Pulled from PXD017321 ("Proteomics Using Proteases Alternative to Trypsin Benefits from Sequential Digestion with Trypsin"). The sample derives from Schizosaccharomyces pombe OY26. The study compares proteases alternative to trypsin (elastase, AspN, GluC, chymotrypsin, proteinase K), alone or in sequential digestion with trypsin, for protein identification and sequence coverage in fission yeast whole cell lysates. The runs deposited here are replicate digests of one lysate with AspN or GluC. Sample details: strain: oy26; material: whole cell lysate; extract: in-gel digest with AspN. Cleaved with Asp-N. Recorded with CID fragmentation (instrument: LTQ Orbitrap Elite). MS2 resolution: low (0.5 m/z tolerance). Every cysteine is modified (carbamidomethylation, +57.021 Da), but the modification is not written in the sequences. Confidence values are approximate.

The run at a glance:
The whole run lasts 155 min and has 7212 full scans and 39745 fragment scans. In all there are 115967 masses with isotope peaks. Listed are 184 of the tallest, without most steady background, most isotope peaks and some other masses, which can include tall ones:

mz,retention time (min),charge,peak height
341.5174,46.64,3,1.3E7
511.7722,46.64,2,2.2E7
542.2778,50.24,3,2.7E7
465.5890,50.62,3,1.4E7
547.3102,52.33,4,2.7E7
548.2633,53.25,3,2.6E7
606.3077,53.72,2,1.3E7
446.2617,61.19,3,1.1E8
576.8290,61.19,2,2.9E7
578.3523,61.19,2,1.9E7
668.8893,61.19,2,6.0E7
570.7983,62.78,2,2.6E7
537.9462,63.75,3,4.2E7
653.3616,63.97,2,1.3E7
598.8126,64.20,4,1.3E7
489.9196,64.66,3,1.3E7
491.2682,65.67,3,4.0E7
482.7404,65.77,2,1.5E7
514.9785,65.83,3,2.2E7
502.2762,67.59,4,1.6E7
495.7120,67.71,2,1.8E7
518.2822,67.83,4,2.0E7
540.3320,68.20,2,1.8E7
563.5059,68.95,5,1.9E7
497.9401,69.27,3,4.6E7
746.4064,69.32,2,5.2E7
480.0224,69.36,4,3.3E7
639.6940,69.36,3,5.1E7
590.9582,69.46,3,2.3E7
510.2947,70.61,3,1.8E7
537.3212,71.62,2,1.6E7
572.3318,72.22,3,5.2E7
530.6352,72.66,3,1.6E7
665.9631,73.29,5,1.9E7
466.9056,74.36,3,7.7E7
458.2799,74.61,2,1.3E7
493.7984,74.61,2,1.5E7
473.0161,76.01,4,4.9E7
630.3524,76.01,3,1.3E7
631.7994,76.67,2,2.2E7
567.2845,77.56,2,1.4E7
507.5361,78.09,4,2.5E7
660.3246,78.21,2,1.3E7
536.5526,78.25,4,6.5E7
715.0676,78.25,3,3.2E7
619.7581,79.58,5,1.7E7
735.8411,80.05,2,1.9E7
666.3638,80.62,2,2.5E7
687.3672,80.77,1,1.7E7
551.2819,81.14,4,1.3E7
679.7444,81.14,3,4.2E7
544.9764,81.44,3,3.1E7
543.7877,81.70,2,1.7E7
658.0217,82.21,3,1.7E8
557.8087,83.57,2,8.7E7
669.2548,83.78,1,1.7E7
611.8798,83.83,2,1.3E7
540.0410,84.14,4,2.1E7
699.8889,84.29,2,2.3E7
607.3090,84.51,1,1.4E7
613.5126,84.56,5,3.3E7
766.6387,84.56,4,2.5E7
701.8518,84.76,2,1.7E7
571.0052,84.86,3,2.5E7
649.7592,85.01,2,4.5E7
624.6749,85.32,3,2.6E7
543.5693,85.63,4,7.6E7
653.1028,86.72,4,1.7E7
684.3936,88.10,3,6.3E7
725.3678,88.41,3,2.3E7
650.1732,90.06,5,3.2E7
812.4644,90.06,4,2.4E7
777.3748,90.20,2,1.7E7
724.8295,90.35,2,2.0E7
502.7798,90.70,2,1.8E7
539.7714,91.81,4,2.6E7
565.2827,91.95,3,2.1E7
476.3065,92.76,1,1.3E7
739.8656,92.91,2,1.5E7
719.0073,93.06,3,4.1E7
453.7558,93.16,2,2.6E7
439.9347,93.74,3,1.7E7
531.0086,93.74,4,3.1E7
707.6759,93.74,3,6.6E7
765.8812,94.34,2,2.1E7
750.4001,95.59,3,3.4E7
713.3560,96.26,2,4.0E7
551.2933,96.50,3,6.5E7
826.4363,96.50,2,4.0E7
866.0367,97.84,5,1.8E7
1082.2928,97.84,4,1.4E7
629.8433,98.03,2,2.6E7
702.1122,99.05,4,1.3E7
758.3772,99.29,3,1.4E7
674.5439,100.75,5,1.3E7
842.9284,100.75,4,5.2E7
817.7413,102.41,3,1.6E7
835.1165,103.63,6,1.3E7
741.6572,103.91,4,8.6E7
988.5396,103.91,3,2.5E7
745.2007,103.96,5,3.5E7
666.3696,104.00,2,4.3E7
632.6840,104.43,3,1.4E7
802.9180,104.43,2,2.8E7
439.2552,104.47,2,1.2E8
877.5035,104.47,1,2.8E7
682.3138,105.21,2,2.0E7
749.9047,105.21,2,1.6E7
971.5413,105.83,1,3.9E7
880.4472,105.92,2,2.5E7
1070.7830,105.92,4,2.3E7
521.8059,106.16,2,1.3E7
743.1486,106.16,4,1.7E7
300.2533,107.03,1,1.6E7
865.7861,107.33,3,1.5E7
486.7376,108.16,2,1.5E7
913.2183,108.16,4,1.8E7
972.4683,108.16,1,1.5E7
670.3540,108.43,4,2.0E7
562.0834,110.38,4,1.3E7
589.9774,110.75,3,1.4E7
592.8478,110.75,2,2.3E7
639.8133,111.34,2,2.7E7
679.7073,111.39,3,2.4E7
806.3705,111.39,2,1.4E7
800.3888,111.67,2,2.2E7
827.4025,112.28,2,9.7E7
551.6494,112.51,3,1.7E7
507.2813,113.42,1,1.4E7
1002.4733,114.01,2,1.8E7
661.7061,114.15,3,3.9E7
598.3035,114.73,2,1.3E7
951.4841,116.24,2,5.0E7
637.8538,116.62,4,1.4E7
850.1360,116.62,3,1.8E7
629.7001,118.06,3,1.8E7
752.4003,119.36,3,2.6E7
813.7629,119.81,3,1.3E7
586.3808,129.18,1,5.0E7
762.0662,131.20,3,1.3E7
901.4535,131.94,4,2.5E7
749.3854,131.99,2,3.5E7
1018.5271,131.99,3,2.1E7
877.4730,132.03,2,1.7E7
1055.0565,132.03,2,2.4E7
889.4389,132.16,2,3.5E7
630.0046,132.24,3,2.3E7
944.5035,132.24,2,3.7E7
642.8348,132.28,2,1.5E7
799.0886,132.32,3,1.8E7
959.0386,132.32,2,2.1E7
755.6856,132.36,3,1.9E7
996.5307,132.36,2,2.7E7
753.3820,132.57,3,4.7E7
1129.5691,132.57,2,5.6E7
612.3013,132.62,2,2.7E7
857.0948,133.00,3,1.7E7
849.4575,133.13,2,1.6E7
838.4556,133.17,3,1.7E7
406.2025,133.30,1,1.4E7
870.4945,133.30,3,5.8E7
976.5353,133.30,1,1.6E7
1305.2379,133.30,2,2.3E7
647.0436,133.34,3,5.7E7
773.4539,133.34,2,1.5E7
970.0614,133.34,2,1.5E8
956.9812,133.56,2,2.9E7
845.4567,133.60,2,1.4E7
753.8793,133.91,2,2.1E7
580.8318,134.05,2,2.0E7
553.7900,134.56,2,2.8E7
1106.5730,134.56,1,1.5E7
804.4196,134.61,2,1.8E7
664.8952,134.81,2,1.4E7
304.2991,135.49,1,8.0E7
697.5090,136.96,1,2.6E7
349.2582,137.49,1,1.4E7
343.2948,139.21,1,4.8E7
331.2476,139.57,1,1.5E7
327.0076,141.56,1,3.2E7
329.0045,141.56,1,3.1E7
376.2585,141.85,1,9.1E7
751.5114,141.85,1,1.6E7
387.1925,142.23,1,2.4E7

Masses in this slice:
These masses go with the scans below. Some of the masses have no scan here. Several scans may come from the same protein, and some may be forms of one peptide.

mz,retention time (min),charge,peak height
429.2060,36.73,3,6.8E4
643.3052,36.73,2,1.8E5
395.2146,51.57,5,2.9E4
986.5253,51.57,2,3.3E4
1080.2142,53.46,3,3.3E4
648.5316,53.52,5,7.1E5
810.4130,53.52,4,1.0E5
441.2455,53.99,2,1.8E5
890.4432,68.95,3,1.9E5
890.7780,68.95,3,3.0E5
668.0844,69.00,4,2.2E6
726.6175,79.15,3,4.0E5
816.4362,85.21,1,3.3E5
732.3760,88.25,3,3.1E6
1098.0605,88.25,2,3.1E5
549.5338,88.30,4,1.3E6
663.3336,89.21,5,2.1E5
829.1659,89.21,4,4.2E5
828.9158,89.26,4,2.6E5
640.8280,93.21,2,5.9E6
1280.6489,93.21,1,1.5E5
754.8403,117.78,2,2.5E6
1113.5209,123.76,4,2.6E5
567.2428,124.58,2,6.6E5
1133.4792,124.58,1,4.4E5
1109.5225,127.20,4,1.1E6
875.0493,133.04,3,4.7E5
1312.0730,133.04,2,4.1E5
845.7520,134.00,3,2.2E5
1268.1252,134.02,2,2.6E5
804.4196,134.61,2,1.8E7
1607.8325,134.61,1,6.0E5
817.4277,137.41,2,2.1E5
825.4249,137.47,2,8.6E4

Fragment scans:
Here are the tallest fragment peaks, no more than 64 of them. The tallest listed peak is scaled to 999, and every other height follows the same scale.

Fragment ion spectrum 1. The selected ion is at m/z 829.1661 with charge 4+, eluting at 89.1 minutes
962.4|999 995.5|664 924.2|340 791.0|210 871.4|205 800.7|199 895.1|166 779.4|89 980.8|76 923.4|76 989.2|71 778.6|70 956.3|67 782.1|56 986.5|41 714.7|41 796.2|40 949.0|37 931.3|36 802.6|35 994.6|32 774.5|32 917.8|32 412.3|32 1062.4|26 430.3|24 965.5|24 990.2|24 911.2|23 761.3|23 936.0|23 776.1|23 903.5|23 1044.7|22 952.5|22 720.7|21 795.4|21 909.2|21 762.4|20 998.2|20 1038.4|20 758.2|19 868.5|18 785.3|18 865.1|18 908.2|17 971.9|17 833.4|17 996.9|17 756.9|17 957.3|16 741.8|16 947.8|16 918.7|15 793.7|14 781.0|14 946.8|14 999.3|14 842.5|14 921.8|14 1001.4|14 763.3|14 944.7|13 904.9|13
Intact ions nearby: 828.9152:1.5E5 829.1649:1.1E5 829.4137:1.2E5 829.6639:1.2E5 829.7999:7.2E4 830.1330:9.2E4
Candidates, best first: {"DSKVDSALETQFAAGRLYAVVSSRPGQSGRC isolated at M+1": "more likely than not"}
From: Small ribosomal subunit protein eS8A (rps801, O14049) (or a close relative), if the peptide is right
Matched peaks: 986.5 = y9-H2O+ | 430.3 = b4+ | 761.3 = y7+

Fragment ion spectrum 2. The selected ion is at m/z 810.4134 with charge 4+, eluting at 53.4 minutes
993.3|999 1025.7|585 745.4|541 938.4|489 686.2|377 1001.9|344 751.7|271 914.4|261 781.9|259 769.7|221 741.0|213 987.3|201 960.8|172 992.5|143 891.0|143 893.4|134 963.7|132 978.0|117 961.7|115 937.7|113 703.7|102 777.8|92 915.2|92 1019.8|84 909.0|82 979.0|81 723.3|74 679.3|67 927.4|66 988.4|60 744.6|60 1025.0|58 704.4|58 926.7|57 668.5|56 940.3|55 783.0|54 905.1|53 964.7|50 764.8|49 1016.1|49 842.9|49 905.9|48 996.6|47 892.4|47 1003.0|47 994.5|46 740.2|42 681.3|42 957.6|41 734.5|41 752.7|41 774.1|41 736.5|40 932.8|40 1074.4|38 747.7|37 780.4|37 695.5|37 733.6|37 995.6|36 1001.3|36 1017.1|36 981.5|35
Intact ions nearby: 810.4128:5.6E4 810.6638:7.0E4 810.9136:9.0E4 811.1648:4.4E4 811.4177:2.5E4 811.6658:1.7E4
Candidates, best first: {"DFPTTCKIKQVHTLQRHGSRNPTGGNAAF": "highly likely"}
From: Acid phosphatase (pho1, P08091)
Matched peaks: 993.3 = y27+++ | 960.8 = y26+++ or y18++ | 893.4 = y24+++ | 978.0 = b16++ or b26+++ | 734.5 = y8+

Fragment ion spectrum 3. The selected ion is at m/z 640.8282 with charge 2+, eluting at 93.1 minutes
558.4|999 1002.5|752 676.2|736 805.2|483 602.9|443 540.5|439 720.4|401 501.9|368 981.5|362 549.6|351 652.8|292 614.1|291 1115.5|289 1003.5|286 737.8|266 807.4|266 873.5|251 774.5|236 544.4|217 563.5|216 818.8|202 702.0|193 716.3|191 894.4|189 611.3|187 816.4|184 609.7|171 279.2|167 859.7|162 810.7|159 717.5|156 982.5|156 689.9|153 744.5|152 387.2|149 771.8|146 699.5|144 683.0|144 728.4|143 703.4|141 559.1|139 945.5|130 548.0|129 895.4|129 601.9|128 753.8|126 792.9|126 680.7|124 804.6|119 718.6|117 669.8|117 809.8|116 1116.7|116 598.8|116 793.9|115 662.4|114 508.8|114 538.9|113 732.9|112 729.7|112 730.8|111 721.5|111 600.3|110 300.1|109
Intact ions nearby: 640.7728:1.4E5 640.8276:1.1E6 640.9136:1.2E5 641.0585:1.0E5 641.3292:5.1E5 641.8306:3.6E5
Candidates, best first: {"DALSSSGRVELF": "almost certain"}
From: Acid phosphatase (pho1, P08091)
Matched peaks: 558.4 = b11++ | 1002.5 = b10+ | 720.4 = y6+ | 501.9 = b10++ | 981.5 = y9+ | 1115.5 = b11+ | 1003.5 = b10+ 13C | 807.4 = y7+ | 873.5 = b9+ | 774.5 = b8+ | 894.4 = y8+ | 279.2 = y2+ | 982.5 = y9+ 13C | 387.2 = b4+ | 703.4 = y6-NH3+ | 548.0 = y10++ | 895.4 = y8+ 13C | 1116.7 = b11+ 13C | 721.5 = y6+ 13C | 600.3 = b7-H2O+ | 300.1 = b3+

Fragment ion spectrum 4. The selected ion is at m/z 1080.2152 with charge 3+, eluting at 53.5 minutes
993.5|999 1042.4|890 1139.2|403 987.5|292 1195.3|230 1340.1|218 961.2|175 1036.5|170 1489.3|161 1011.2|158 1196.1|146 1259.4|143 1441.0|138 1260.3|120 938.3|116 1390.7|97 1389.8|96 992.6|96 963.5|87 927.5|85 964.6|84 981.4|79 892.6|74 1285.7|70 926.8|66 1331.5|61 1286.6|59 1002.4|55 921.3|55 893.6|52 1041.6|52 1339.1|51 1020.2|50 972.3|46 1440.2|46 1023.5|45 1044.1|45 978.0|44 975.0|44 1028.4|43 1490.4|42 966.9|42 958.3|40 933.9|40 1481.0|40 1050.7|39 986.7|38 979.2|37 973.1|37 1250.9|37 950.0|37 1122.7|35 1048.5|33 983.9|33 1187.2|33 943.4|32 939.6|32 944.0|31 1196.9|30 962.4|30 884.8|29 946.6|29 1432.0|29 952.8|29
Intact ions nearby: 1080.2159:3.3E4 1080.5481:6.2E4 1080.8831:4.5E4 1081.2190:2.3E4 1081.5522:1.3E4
Candidates, best first: {"DFPTTCKIKQVHTLQRHGSRNPTGGNAAF": "highly likely"}
From: Acid phosphatase (pho1, P08091)
Matched peaks: 987.5 = y10-NH3+ | 1195.3 = y22++ | 961.2 = y18++ | 1259.4 = y23++ | 1389.8 = y25++ | 963.5 = b8+ | 1285.7 = y13+ | 1286.6 = y13+ 13C

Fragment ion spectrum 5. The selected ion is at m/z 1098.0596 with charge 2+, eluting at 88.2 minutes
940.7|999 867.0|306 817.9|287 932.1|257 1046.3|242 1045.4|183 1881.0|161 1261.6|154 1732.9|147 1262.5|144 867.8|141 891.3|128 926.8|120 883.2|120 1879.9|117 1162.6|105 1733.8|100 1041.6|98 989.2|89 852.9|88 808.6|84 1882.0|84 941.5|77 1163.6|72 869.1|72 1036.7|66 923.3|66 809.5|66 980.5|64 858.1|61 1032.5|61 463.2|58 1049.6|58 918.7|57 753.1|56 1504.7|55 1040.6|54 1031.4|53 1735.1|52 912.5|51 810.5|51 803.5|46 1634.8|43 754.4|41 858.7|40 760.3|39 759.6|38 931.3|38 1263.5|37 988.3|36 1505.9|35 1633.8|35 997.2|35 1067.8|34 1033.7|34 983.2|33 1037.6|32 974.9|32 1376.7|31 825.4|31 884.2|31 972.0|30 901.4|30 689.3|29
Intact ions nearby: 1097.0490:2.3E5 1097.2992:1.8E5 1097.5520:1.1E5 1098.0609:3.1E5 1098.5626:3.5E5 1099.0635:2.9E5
Candidates, best first: {"DSKYYVRHLVNEEVFPLS": "almost certain"}
From: Acid phosphatase (pho1, P08091)
Matched peaks: 940.7 = b15++ | 867.0 = b14++ | 1045.4 = b17++ | 1881.0 = b15+ 13C | 1261.6 = b10+ | 1732.9 = b14+ | 1262.5 = b10+ 13C | 1879.9 = b15+ | 1162.6 = b9+ | 1733.8 = b14+ 13C | 989.2 = b16++ | 808.6 = b13-H2O++ | 1163.6 = b9+ 13C | 1032.5 = b8-NH3+ | 463.2 = y4+ | 1049.6 = b8+ | 1504.7 = b12+ | 1040.6 = y17++ | 1031.4 = b8-H2O+ | 912.5 = b7+ | 1634.8 = b13+ 13C | 1505.9 = b12+ 13C | 1633.8 = b13+ | 997.2 = y16++

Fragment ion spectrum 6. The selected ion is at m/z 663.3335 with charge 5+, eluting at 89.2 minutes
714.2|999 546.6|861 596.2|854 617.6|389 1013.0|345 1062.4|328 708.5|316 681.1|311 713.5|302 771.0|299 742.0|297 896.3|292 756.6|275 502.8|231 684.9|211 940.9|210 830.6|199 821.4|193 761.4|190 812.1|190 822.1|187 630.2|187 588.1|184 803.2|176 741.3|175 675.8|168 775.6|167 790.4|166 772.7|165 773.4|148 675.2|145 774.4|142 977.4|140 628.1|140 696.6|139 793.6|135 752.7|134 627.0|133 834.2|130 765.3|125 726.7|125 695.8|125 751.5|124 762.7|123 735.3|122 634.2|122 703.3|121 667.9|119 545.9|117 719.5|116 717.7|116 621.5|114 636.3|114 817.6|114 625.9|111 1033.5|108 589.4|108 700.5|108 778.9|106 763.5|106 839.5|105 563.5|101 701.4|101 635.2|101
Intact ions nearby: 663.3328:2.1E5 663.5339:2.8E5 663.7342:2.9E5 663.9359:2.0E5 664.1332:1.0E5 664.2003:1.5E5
Candidates, best first: {"DSKVDSALETQFAAGRLYAVVSSRPGQSGRC": "highly likely"}
From: Small ribosomal subunit protein eS8A (rps801, O14049) (or a close relative)
Matched peaks: 714.2 = y20+++ | 546.6 = y15+++ or y10++ | 617.6 = y17+++ | 1013.0 = b19++ | 1062.4 = b20++ | 708.5 = b20+++ | 681.1 = y13++ | 761.4 = y7+ | 703.3 = b7+

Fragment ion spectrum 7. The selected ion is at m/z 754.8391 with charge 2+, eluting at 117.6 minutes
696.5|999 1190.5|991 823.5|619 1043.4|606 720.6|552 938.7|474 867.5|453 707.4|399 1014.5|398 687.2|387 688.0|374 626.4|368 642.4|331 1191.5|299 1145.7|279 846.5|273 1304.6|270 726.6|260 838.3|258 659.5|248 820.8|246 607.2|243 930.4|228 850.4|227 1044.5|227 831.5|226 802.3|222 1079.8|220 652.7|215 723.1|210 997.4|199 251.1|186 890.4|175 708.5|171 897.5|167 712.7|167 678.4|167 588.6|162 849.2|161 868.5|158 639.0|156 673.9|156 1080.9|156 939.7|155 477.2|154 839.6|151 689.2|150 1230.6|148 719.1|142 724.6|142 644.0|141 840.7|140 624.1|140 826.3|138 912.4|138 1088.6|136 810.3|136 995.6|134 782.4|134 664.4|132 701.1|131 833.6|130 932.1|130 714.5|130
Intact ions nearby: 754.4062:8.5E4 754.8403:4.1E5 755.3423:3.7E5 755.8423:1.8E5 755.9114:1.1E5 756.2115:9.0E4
Candidates, best first: {"DYSEFCKLFNSV": "almost certain"}
From: Acid phosphatase (pho1, P08091)
Matched peaks: 696.5 = b11++ | 1190.5 = b9+ | 1043.4 = b8+ | 867.5 = y7+ | 707.4 = y6+ | 1014.5 = y8+ | 642.4 = b5+ | 1191.5 = b9+ 13C | 1304.6 = b10+ | 930.4 = b7+ | 1044.5 = b8+ 13C | 802.3 = b6+ | 997.4 = y8-NH3+ | 251.1 = a2+ | 708.5 = y6+ 13C | 868.5 = y7+ 13C | 477.2 = b4-H2O+ | 1230.6 = y10+ | 912.4 = b7-H2O+

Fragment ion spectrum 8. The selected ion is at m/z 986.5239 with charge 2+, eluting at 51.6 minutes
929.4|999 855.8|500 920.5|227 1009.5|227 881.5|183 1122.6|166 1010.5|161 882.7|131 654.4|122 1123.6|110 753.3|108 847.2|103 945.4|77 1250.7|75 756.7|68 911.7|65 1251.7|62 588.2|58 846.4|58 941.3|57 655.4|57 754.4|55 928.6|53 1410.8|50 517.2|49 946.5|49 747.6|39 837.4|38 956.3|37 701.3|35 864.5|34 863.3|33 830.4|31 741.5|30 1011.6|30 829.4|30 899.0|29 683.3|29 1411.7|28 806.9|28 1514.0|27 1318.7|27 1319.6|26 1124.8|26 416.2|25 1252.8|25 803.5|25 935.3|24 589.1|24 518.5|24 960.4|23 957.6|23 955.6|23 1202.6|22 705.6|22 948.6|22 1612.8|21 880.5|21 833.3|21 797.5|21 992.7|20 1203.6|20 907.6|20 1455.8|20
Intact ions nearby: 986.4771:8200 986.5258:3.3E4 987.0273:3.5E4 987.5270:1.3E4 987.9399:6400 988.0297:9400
Candidates, best first: {"DFPTTCKIKQVHTLQR": "almost certain"}
From: Acid phosphatase (pho1, P08091)
Matched peaks: 929.4 = y15++ | 855.8 = y14++ | 920.5 = y15-H2O++ or y15-NH3++ | 1009.5 = y8+ | 881.5 = y7+ | 1122.6 = y9+ | 1010.5 = y8+ 13C | 882.7 = y7+ 13C | 654.4 = y5+ | 1123.6 = y9+ 13C | 753.3 = y6+ | 945.4 = b8-H2O+ | 1250.7 = y10+ | 1251.7 = y10+ 13C | 655.4 = y5+ 13C | 754.4 = y6+ 13C | 1410.8 = y11+ | 517.2 = y4+ | 864.5 = y7-NH3+ | 1411.7 = y11+ 13C | 806.9 = y13++ | 1318.7 = b11+ | 1319.6 = b11+ 13C | 416.2 = y3+ | 1202.6 = b10-NH3+ | 1612.8 = y13+ | 833.3 = b7-NH3+ | 1203.6 = b10-NH3+ 13C | 1455.8 = b12+

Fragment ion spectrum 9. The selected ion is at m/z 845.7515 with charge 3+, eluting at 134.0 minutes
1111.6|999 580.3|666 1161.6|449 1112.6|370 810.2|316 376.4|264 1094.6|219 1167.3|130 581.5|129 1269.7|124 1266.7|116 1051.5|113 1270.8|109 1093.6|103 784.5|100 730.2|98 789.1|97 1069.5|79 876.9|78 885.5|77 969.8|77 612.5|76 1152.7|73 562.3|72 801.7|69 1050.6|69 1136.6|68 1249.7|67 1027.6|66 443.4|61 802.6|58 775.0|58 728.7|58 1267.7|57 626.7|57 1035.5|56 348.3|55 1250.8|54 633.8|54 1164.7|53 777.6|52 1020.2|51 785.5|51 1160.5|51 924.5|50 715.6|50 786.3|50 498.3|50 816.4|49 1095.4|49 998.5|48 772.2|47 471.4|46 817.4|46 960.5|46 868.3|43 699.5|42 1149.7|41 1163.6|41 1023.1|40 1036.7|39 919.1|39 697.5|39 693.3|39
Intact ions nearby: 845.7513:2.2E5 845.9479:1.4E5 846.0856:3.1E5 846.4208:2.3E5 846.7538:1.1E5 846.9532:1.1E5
Candidates, best first: {"DYSVSGNPLSFVPTWTPVIEAANA": "about even"}
From: Acid phosphatase (pho1, P08091), if the peptide is right
Matched peaks: 1269.7 = y12+ | 1266.7 = b12+ | 1270.8 = y12+ 13C | 784.5 = y8+ | 885.5 = y9+ | 1249.7 = b12-NH3+ | 1267.7 = b12+ 13C | 1250.8 = b12-NH3+ 13C | 633.8 = b12++ | 785.5 = y8+ 13C

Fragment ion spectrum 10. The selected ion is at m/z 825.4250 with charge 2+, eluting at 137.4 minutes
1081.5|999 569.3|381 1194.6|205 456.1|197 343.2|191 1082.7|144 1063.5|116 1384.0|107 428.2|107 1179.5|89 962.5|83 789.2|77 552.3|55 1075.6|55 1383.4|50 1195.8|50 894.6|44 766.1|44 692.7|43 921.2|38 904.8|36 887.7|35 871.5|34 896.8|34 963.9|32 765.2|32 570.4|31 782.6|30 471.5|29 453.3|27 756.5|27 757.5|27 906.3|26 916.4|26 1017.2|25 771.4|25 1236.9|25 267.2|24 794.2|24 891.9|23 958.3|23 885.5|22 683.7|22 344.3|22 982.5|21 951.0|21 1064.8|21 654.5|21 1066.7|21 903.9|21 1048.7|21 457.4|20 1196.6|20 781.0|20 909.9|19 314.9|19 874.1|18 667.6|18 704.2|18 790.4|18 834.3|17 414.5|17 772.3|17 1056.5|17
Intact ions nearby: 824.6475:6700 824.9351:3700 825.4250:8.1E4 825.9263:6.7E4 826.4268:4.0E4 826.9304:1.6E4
Candidates, best first: {"[Acetyl]-DANIIPVETALGFFT": "highly likely"}
From: Acid phosphatase (pho1, P08091)
Matched peaks: 1081.5 = y10+ | 569.3 = b5+ | 1194.6 = y11+ | 456.1 = b4+ | 343.2 = b3+ | 1082.7 = y10+ 13C | 1063.5 = y10-H2O+ | 428.2 = a4+ | 1179.5 = b11+ | 552.3 = b5-NH3+ | 894.6 = b8+ | 765.2 = b7+ | 570.4 = b5+ 13C | 453.3 = y4-H2O+ | 756.5 = y7+ | 267.2 = y2+ | 885.5 = y8+

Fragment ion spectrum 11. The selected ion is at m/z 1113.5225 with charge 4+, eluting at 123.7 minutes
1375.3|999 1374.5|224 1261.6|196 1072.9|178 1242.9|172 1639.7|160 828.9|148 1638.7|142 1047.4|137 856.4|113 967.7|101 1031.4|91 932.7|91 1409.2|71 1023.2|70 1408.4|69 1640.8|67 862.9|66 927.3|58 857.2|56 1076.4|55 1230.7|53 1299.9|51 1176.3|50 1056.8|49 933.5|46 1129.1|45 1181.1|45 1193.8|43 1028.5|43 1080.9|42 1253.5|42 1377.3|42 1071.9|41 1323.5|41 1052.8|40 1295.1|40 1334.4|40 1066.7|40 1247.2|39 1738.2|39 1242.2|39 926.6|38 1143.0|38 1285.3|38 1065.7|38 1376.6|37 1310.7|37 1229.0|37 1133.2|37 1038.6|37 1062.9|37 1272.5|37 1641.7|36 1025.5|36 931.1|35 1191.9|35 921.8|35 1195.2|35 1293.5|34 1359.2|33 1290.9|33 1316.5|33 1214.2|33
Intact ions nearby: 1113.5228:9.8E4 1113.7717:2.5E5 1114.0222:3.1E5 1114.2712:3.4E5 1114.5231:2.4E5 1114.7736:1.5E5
Candidates, best first: {"DNTPENPLPTSYQVHSHSM[Oxidation]KASEFVPFAGNLITELFQCE": "more likely than not"}
From: Acid phosphatase (pho1, P08091), if the peptide is right
Matched peaks: 1374.5 = y36+++ | 1639.7 = y14+ 13C | 1638.7 = y14+ | 856.4 = b23+++ | 1323.5 = y11+

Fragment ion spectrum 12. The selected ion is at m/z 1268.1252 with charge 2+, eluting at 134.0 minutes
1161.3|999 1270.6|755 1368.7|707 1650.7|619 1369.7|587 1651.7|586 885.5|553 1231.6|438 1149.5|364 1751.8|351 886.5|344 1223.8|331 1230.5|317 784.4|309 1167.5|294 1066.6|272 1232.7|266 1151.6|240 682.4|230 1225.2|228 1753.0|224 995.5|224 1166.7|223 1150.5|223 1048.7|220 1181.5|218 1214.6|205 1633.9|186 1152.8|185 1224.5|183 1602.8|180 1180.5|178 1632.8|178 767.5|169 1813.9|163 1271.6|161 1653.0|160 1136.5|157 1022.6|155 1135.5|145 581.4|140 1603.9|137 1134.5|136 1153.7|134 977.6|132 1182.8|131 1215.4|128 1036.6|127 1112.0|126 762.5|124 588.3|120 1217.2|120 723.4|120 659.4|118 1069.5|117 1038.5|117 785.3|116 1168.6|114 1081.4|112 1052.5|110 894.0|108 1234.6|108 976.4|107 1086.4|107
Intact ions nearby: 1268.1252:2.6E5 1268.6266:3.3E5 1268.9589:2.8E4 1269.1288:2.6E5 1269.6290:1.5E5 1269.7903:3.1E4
Candidates, best first: {"DYSVSGNPLSFVPTWTPVIEAANA": "highly likely"}
From: Acid phosphatase (pho1, P08091)
Matched peaks: 1368.7 = y13+ | 1650.7 = b15+ | 1369.7 = y13+ 13C | 1651.7 = b15+ 13C | 885.5 = y9+ | 1149.5 = b11-H2O+ | 1751.8 = b16+ | 886.5 = y9+ 13C | 784.4 = y8+ | 1167.5 = b11+ | 1753.0 = b16+ 13C | 1633.9 = b15-H2O+ 13C | 1602.8 = y15+ | 1632.8 = b15-H2O+ | 1603.9 = y15+ 13C | 588.3 = y6+ | 785.3 = y8+ 13C | 1168.6 = b11+ 13C

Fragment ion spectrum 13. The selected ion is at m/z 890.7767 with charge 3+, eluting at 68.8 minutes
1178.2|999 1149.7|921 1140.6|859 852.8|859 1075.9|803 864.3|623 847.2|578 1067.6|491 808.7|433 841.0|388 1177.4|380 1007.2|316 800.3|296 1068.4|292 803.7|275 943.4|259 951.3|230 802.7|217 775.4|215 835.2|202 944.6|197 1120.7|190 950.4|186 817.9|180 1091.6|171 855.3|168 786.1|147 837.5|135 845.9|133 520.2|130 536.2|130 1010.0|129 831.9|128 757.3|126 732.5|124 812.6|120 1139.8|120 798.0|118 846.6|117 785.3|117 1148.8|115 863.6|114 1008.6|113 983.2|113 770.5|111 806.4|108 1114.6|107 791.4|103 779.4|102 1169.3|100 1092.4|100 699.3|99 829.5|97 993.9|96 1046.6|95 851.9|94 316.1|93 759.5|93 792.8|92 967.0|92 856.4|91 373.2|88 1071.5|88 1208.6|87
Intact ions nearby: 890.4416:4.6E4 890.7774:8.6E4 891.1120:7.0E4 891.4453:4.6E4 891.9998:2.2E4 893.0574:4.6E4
Candidates, best first: {"DFKEHLTSRSPYHKPYFYGPSI isolated at M+1": "almost certain"}
From: Acid phosphatase (pho1, P08091)
Matched peaks: 1075.9 = y18++ | 864.3 = b14++ | 1067.6 = b17++ | 1177.4 = b19++ | 1007.2 = y17++ | 800.3 = b13++ | 943.4 = y8+ | 950.4 = y16++ | 520.2 = b4+ | 536.2 = y5+ | 770.5 = b6+ | 1114.6 = b9+ | 993.9 = b16++ | 316.1 = y3+ | 373.2 = y4+ | 1071.5 = y9+ | 1208.6 = y10+

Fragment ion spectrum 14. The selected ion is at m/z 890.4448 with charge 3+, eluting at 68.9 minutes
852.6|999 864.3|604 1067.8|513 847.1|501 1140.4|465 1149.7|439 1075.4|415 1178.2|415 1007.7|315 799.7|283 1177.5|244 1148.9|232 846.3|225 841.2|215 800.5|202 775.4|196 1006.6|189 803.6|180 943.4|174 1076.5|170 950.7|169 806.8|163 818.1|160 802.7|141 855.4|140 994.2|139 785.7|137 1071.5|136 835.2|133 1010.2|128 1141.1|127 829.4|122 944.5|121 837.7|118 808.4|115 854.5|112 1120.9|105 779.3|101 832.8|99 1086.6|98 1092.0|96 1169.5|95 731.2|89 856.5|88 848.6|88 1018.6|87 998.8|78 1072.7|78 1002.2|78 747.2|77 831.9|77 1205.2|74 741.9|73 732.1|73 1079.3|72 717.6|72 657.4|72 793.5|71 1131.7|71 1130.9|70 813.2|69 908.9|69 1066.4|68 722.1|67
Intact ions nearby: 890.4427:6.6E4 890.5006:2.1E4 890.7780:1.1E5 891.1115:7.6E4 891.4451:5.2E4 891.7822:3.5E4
Candidates, best first: {"DFKEHLTSRSPYHKPYFYGPSI": "almost certain"}
From: Acid phosphatase (pho1, P08091)
Matched peaks: 864.3 = b14++ | 1067.8 = b17++ | 847.1 = b21+++ | 1140.4 = y19++ | 1075.4 = y18++ | 846.3 = y7+ | 943.4 = y8+ | 950.7 = y16++ | 994.2 = b16++ | 1071.5 = y9+ | 944.5 = y8+ 13C | 1072.7 = y9+ 13C | 657.4 = b5+

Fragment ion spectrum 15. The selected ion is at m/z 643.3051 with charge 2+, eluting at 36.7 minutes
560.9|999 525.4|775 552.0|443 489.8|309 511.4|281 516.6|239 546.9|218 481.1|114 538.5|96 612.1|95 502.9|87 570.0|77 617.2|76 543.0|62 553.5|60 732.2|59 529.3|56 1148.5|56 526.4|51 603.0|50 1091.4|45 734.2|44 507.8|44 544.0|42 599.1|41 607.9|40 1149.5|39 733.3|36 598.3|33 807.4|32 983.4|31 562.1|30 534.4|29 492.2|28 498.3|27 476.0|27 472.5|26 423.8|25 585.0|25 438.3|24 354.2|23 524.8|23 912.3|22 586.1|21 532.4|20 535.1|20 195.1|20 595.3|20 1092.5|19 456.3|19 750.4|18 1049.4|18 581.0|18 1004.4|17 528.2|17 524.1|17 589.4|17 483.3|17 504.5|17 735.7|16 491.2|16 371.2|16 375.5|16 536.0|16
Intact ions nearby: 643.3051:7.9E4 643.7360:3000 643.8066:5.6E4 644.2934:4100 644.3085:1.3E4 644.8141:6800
Candidates, best first: {"HGSRNPTGGNAAF": "almost certain"}
From: Acid phosphatase (pho1, P08091)
Matched peaks: 560.9 = b12++ | 525.4 = b11++ | 552.0 = b5+ | 489.8 = b10++ | 516.6 = b11-NH3++ or b11-H2O++ | 481.1 = b10-NH3++ or b10-H2O++ | 502.9 = y10++ | 732.2 = b7-H2O+ | 1148.5 = y12+ | 1091.4 = y11+ | 734.2 = y8+ | 1149.5 = y12+ 13C | 807.4 = b8+ | 438.3 = b4+ | 1092.5 = y11+ 13C | 1049.4 = b11+

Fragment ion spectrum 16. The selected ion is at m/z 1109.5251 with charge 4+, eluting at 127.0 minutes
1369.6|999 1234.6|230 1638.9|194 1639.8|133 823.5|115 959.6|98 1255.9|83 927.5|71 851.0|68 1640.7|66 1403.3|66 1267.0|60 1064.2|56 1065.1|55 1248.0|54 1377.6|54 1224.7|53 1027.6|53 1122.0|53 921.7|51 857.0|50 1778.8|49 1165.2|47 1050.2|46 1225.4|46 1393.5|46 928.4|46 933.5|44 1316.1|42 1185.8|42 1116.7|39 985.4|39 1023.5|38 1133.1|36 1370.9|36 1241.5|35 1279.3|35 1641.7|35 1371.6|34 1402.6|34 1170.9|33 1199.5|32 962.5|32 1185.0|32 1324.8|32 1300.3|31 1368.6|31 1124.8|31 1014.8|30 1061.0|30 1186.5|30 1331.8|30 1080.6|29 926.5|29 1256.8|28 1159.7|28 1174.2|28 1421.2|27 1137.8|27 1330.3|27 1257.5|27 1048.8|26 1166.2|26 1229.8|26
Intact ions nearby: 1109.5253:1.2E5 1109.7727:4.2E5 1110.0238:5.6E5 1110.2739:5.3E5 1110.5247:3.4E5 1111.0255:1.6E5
Candidates, best first: {"DNTPENPLPTSYQVHSHSMKASEFVPFAGNLITELFQCE": "highly likely"}
From: Acid phosphatase (pho1, P08091)
Matched peaks: 1638.9 = y14+ | 1639.8 = y14+ 13C | 959.6 = b17++ | 1255.9 = y33+++ | 926.5 = y7+

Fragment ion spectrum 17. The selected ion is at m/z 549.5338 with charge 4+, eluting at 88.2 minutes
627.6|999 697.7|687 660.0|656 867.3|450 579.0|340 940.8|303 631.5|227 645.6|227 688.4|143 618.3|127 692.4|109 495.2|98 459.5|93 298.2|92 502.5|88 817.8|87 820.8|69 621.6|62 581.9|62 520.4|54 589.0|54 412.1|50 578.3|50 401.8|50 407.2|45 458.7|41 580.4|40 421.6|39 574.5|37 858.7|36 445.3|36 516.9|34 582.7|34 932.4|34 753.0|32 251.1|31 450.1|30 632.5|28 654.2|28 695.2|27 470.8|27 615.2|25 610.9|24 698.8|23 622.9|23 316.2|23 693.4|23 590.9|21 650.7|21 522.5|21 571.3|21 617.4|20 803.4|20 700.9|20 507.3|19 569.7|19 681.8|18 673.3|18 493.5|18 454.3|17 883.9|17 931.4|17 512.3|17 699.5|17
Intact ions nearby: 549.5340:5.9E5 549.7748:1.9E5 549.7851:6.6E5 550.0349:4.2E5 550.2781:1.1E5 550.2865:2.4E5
Candidates, best first: {"DSKYYVRHLVNEEVFPLS": "almost certain"}
From: Acid phosphatase (pho1, P08091)
Matched peaks: 627.6 = b15+++ | 697.7 = b17+++ | 660.0 = b16+++ | 867.3 = b14++ | 940.8 = b15++ | 631.5 = b10++ | 688.4 = b11++ | 459.5 = b11+++ | 298.2 = y3-H2O+ | 502.5 = b12+++ | 817.8 = b13++ | 581.9 = b9++ | 445.3 = y4-H2O+ | 753.0 = b12++ | 316.2 = y3+

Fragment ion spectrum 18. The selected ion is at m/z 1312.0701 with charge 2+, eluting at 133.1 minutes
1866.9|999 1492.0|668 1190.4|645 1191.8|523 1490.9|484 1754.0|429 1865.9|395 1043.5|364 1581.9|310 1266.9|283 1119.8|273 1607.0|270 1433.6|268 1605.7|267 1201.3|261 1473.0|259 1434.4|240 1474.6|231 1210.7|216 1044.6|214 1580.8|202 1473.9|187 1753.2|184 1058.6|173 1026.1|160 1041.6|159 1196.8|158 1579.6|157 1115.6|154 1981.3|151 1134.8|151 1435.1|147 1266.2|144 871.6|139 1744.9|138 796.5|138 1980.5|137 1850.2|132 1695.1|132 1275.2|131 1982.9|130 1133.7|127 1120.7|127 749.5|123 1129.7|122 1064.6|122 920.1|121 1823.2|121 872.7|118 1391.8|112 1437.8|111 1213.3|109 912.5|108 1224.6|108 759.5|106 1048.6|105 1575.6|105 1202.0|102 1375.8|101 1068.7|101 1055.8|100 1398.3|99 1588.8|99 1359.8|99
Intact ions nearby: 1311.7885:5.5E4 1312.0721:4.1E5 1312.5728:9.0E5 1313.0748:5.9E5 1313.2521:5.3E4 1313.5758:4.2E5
Candidates, best first: {"DYSEFCKLFNSVDFLNFEYEG": "highly likely"}
From: Acid phosphatase (pho1, P08091)
Matched peaks: 1190.4 = b9+ | 1490.9 = b12+ | 1865.9 = b15+ | 1043.5 = b8+ | 1433.6 = y12+ | 1605.7 = b13+ | 1044.6 = b8+ 13C | 1580.8 = y13+ | 871.6 = y7+ | 1133.7 = y9+ | 1129.7 = y18++ | 1391.8 = b11+ | 912.5 = b7-H2O+ | 1588.8 = b13-NH3+

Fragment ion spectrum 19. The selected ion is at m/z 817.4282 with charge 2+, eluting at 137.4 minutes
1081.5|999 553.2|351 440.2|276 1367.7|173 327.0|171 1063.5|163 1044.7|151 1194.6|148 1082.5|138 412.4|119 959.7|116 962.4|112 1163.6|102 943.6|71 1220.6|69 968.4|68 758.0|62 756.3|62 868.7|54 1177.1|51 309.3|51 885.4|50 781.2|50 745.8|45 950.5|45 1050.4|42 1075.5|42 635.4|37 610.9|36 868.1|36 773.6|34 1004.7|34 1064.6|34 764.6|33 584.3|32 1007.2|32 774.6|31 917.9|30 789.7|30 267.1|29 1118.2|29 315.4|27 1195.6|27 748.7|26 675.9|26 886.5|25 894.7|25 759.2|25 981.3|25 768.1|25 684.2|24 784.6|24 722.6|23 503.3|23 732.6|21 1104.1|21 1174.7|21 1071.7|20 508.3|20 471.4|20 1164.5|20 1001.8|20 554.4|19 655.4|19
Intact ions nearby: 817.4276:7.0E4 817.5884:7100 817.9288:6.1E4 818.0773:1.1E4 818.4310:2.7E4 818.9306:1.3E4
Against scan 10, the neutral mass is about 15.99 Da lighter. Shared peaks include scan 10's y2+, y7+, y8+, y10+ and y11+. Shifted by that mass: that scan's b3+ to 327.0, b4+ to 440.2, b5+ to 553.2, b11+ to 1163.6.
Candidates, best first: {"[Delta:H(2)C(2)]-DANIIPVETALGFFT": "highly likely"}
From: Acid phosphatase (pho1, P08091)
Matched peaks: 1081.5 = y10+ | 553.2 = b5+ | 440.2 = b4+ | 1367.7 = b13+ | 327.0 = b3+ | 1063.5 = y10-H2O+ | 1194.6 = y11+ | 1082.5 = y10+ 13C | 962.4 = b9-NH3+ | 1163.6 = b11+ | 1220.6 = b12+ | 756.3 = y7+ | 885.4 = y8+ | 1050.4 = b10+ | 1064.6 = y10-H2O+ 13C | 584.3 = y5+ | 267.1 = y2+ | 1195.6 = y11+ 13C | 886.5 = y8+ 13C | 1164.5 = b11+ 13C | 554.4 = b5+ 13C | 655.4 = y6+

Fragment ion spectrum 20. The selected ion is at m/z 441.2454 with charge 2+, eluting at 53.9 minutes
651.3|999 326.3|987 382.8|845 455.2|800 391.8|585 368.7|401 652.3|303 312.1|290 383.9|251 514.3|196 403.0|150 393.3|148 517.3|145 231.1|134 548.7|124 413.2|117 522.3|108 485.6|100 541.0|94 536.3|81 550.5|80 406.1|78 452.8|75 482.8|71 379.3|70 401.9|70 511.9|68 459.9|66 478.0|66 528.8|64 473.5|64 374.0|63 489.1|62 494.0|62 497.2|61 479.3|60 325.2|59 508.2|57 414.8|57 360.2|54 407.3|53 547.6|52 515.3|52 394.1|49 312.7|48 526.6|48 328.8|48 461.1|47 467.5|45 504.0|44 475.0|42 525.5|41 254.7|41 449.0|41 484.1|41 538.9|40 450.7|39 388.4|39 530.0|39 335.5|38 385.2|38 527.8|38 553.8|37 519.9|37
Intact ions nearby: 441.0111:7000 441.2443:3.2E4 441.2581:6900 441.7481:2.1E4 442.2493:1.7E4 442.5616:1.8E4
Candidates, best first: {"DRLEHLV": "more likely than not"}
From: Uncharacterized glutaminase C222.08c (SPAC222.08c, Q9UTE4), if the peptide is right
Matched peaks: 651.3 = b5+ | 326.3 = b5++ | 382.8 = b6++ | 652.3 = b5+ 13C | 514.3 = b4+ | 231.1 = y2+ | 479.3 = y4-H2O+ | 515.3 = b4+ 13C | 385.2 = b3+

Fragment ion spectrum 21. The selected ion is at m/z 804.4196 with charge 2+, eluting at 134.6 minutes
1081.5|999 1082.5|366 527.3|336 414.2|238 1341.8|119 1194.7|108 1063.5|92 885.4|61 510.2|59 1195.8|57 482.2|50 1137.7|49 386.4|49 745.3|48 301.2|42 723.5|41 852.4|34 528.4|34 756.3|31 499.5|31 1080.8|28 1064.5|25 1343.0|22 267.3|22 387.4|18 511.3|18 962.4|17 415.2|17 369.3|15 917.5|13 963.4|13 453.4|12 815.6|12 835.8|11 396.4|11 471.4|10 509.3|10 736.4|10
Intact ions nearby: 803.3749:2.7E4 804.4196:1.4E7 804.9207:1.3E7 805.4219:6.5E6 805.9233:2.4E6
Against scan 19, this peptide measures about 26.02 Da lighter. The peaks in common include that scan's y2+, y7+, y8+ and y10+. Moved by the same mass: that scan's b3+ to 301.2, b5+ to 527.3, b11+ to 1137.7, b13+ to 1341.8.
Candidates, best first: {"DANIIPVETALGFFT": "almost certain"}
From: Acid phosphatase (pho1, P08091)
Matched peaks: 1081.5 = y10+ | 1082.5 = y10+ 13C | 527.3 = b5+ | 414.2 = y3+ or b4+ | 1341.8 = b13+ | 1194.7 = y11+ or b12+ | 1063.5 = y10-H2O+ | 885.4 = y8+ | 510.2 = b5-NH3+ | 1137.7 = b11+ | 301.2 = b3+ | 723.5 = b7+ | 852.4 = b8+ | 528.4 = b5+ 13C | 756.3 = y7+ | 1064.5 = y10-H2O+ 13C | 267.3 = y2+ | 511.3 = b5-NH3+ 13C | 509.3 = b5-H2O+

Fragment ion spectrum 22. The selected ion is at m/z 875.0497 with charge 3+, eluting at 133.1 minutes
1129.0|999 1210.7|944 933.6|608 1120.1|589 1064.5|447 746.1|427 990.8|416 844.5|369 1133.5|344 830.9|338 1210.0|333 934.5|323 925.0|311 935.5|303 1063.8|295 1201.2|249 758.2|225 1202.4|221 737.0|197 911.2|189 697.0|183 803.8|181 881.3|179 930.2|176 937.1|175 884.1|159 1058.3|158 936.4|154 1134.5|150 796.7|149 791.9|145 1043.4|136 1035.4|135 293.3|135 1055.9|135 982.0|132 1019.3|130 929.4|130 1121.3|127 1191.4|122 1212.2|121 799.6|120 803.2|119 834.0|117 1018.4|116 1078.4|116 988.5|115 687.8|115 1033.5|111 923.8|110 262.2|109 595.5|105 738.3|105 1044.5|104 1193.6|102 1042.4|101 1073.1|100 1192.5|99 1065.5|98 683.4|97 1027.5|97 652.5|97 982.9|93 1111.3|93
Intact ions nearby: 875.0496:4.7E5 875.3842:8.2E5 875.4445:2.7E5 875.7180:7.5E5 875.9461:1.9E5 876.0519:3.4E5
Candidates, best first: {"DYSEFCKLFNSVDFLNFEYEG": "almost certain"}
From: Acid phosphatase (pho1, P08091)
Matched peaks: 1129.0 = b18++ | 933.6 = b15++ | 746.1 = b12++ | 990.8 = b16++ | 1133.5 = y9+ | 1210.0 = b19++ | 758.2 = y6+ | 737.0 = b12-H2O++ | 803.8 = b13++ | 930.2 = b7+ | 1134.5 = y9+ 13C | 1043.4 = b8+ | 1018.4 = y8+ | 1044.5 = b8+ 13C

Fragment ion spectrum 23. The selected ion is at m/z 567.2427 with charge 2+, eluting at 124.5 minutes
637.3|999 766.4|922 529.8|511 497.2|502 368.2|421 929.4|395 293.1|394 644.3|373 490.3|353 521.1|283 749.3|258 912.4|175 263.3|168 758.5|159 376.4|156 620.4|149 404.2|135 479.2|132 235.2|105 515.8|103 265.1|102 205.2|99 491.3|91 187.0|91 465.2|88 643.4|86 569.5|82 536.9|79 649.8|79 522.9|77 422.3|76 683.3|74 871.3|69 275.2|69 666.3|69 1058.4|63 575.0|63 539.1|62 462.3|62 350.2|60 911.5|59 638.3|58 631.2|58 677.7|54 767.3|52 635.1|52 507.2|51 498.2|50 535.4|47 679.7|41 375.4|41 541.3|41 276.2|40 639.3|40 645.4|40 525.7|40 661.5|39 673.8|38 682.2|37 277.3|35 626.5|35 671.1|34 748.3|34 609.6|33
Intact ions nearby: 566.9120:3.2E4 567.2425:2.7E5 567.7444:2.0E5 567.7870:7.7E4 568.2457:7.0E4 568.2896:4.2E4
Candidates, best first: {"DFLNFEYEG": "almost certain"}
From: Acid phosphatase (pho1, P08091)
Matched peaks: 637.3 = b5+ | 766.4 = b6+ | 497.2 = y4+ | 368.2 = y3+ | 929.4 = b7+ | 644.3 = y5+ | 490.3 = b4+ | 749.3 = b6-NH3+ | 912.4 = b7-NH3+ | 263.3 = b2+ | 758.5 = y6+ | 376.4 = b3+ | 620.4 = b5-NH3+ | 479.2 = y4-H2O+ | 235.2 = a2+ | 205.2 = y2+ | 491.3 = b4+ 13C | 187.0 = y2-H2O+ | 871.3 = y7+ | 1058.4 = b8+ | 462.3 = a4+ | 350.2 = y3-H2O+ | 911.5 = b7-H2O+ | 638.3 = b5+ 13C | 767.3 = b6+ 13C | 498.2 = y4+ 13C | 645.4 = y5+ 13C | 748.3 = b6-H2O+

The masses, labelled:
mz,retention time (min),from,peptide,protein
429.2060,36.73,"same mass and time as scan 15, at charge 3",HGSRNPTGGNAAF,pho1
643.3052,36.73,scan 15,HGSRNPTGGNAAF,pho1
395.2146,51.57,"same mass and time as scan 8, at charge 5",DFPTTCKIKQVHTLQR,pho1
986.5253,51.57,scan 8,DFPTTCKIKQVHTLQR,pho1
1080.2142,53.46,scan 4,DFPTTCKIKQVHTLQRHGSRNPTGGNAAF,pho1
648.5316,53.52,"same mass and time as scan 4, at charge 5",DFPTTCKIKQVHTLQRHGSRNPTGGNAAF,pho1
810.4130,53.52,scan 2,DFPTTCKIKQVHTLQRHGSRNPTGGNAAF,pho1
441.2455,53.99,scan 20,DRLEHLV (uncertain),"SPAC222.08c, if the peptide is right"
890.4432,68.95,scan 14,DFKEHLTSRSPYHKPYFYGPSI,pho1
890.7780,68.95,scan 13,DFKEHLTSRSPYHKPYFYGPSI isolated at M+1,pho1
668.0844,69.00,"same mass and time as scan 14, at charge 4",DFKEHLTSRSPYHKPYFYGPSI,pho1
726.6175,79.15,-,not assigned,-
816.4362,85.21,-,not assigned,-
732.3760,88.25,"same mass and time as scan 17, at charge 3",DSKYYVRHLVNEEVFPLS,pho1
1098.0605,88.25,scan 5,DSKYYVRHLVNEEVFPLS,pho1
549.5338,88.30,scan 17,DSKYYVRHLVNEEVFPLS,pho1
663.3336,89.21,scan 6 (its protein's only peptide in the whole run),DSKVDSALETQFAAGRLYAVVSSRPGQSGRC,rps801 (or a close relative) (rests on one peptide)
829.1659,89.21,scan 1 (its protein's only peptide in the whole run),DSKVDSALETQFAAGRLYAVVSSRPGQSGRC isolated at M+1 (uncertain),"rps801 (or a close relative), if the peptide is right (rests on one peptide)"
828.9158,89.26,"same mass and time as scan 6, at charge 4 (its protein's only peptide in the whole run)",DSKVDSALETQFAAGRLYAVVSSRPGQSGRC,rps801 (or a close relative) (rests on one peptide)
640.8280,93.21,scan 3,DALSSSGRVELF,pho1
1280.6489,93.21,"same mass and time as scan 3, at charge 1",DALSSSGRVELF,pho1
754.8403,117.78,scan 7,DYSEFCKLFNSV,pho1
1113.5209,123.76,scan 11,DNTPENPLPTSYQVHSHSM[Oxidation]KASEFVPFAGNLITELFQCE (uncertain),"pho1, if the peptide is right"
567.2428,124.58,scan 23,DFLNFEYEG,pho1
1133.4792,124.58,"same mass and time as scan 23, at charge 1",DFLNFEYEG,pho1
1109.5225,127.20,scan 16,DNTPENPLPTSYQVHSHSMKASEFVPFAGNLITELFQCE,pho1
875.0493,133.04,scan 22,DYSEFCKLFNSVDFLNFEYEG,pho1
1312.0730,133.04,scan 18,DYSEFCKLFNSVDFLNFEYEG,pho1
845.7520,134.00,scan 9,DYSVSGNPLSFVPTWTPVIEAANA (uncertain),"pho1, if the peptide is right"
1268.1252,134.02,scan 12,DYSVSGNPLSFVPTWTPVIEAANA,pho1
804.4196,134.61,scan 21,DANIIPVETALGFFT,pho1
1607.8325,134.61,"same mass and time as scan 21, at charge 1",DANIIPVETALGFFT,pho1
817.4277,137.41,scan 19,[Delta:H(2)C(2)]-DANIIPVETALGFFT,pho1
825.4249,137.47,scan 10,[Acetyl]-DANIIPVETALGFFT,pho1

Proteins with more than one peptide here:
- Scans 2, 3, 4, 5, 7, 8, 10, 12, 13, 14, 15, 16, 17, 18, 19, 21, 22 and 23: 12 peptides of Acid phosphatase (pho1, P08091). These scans cover residues 31-81, 101-136, 264-284 and 331-402 of its 453 residues. Scans 9 and 11 may belong here too.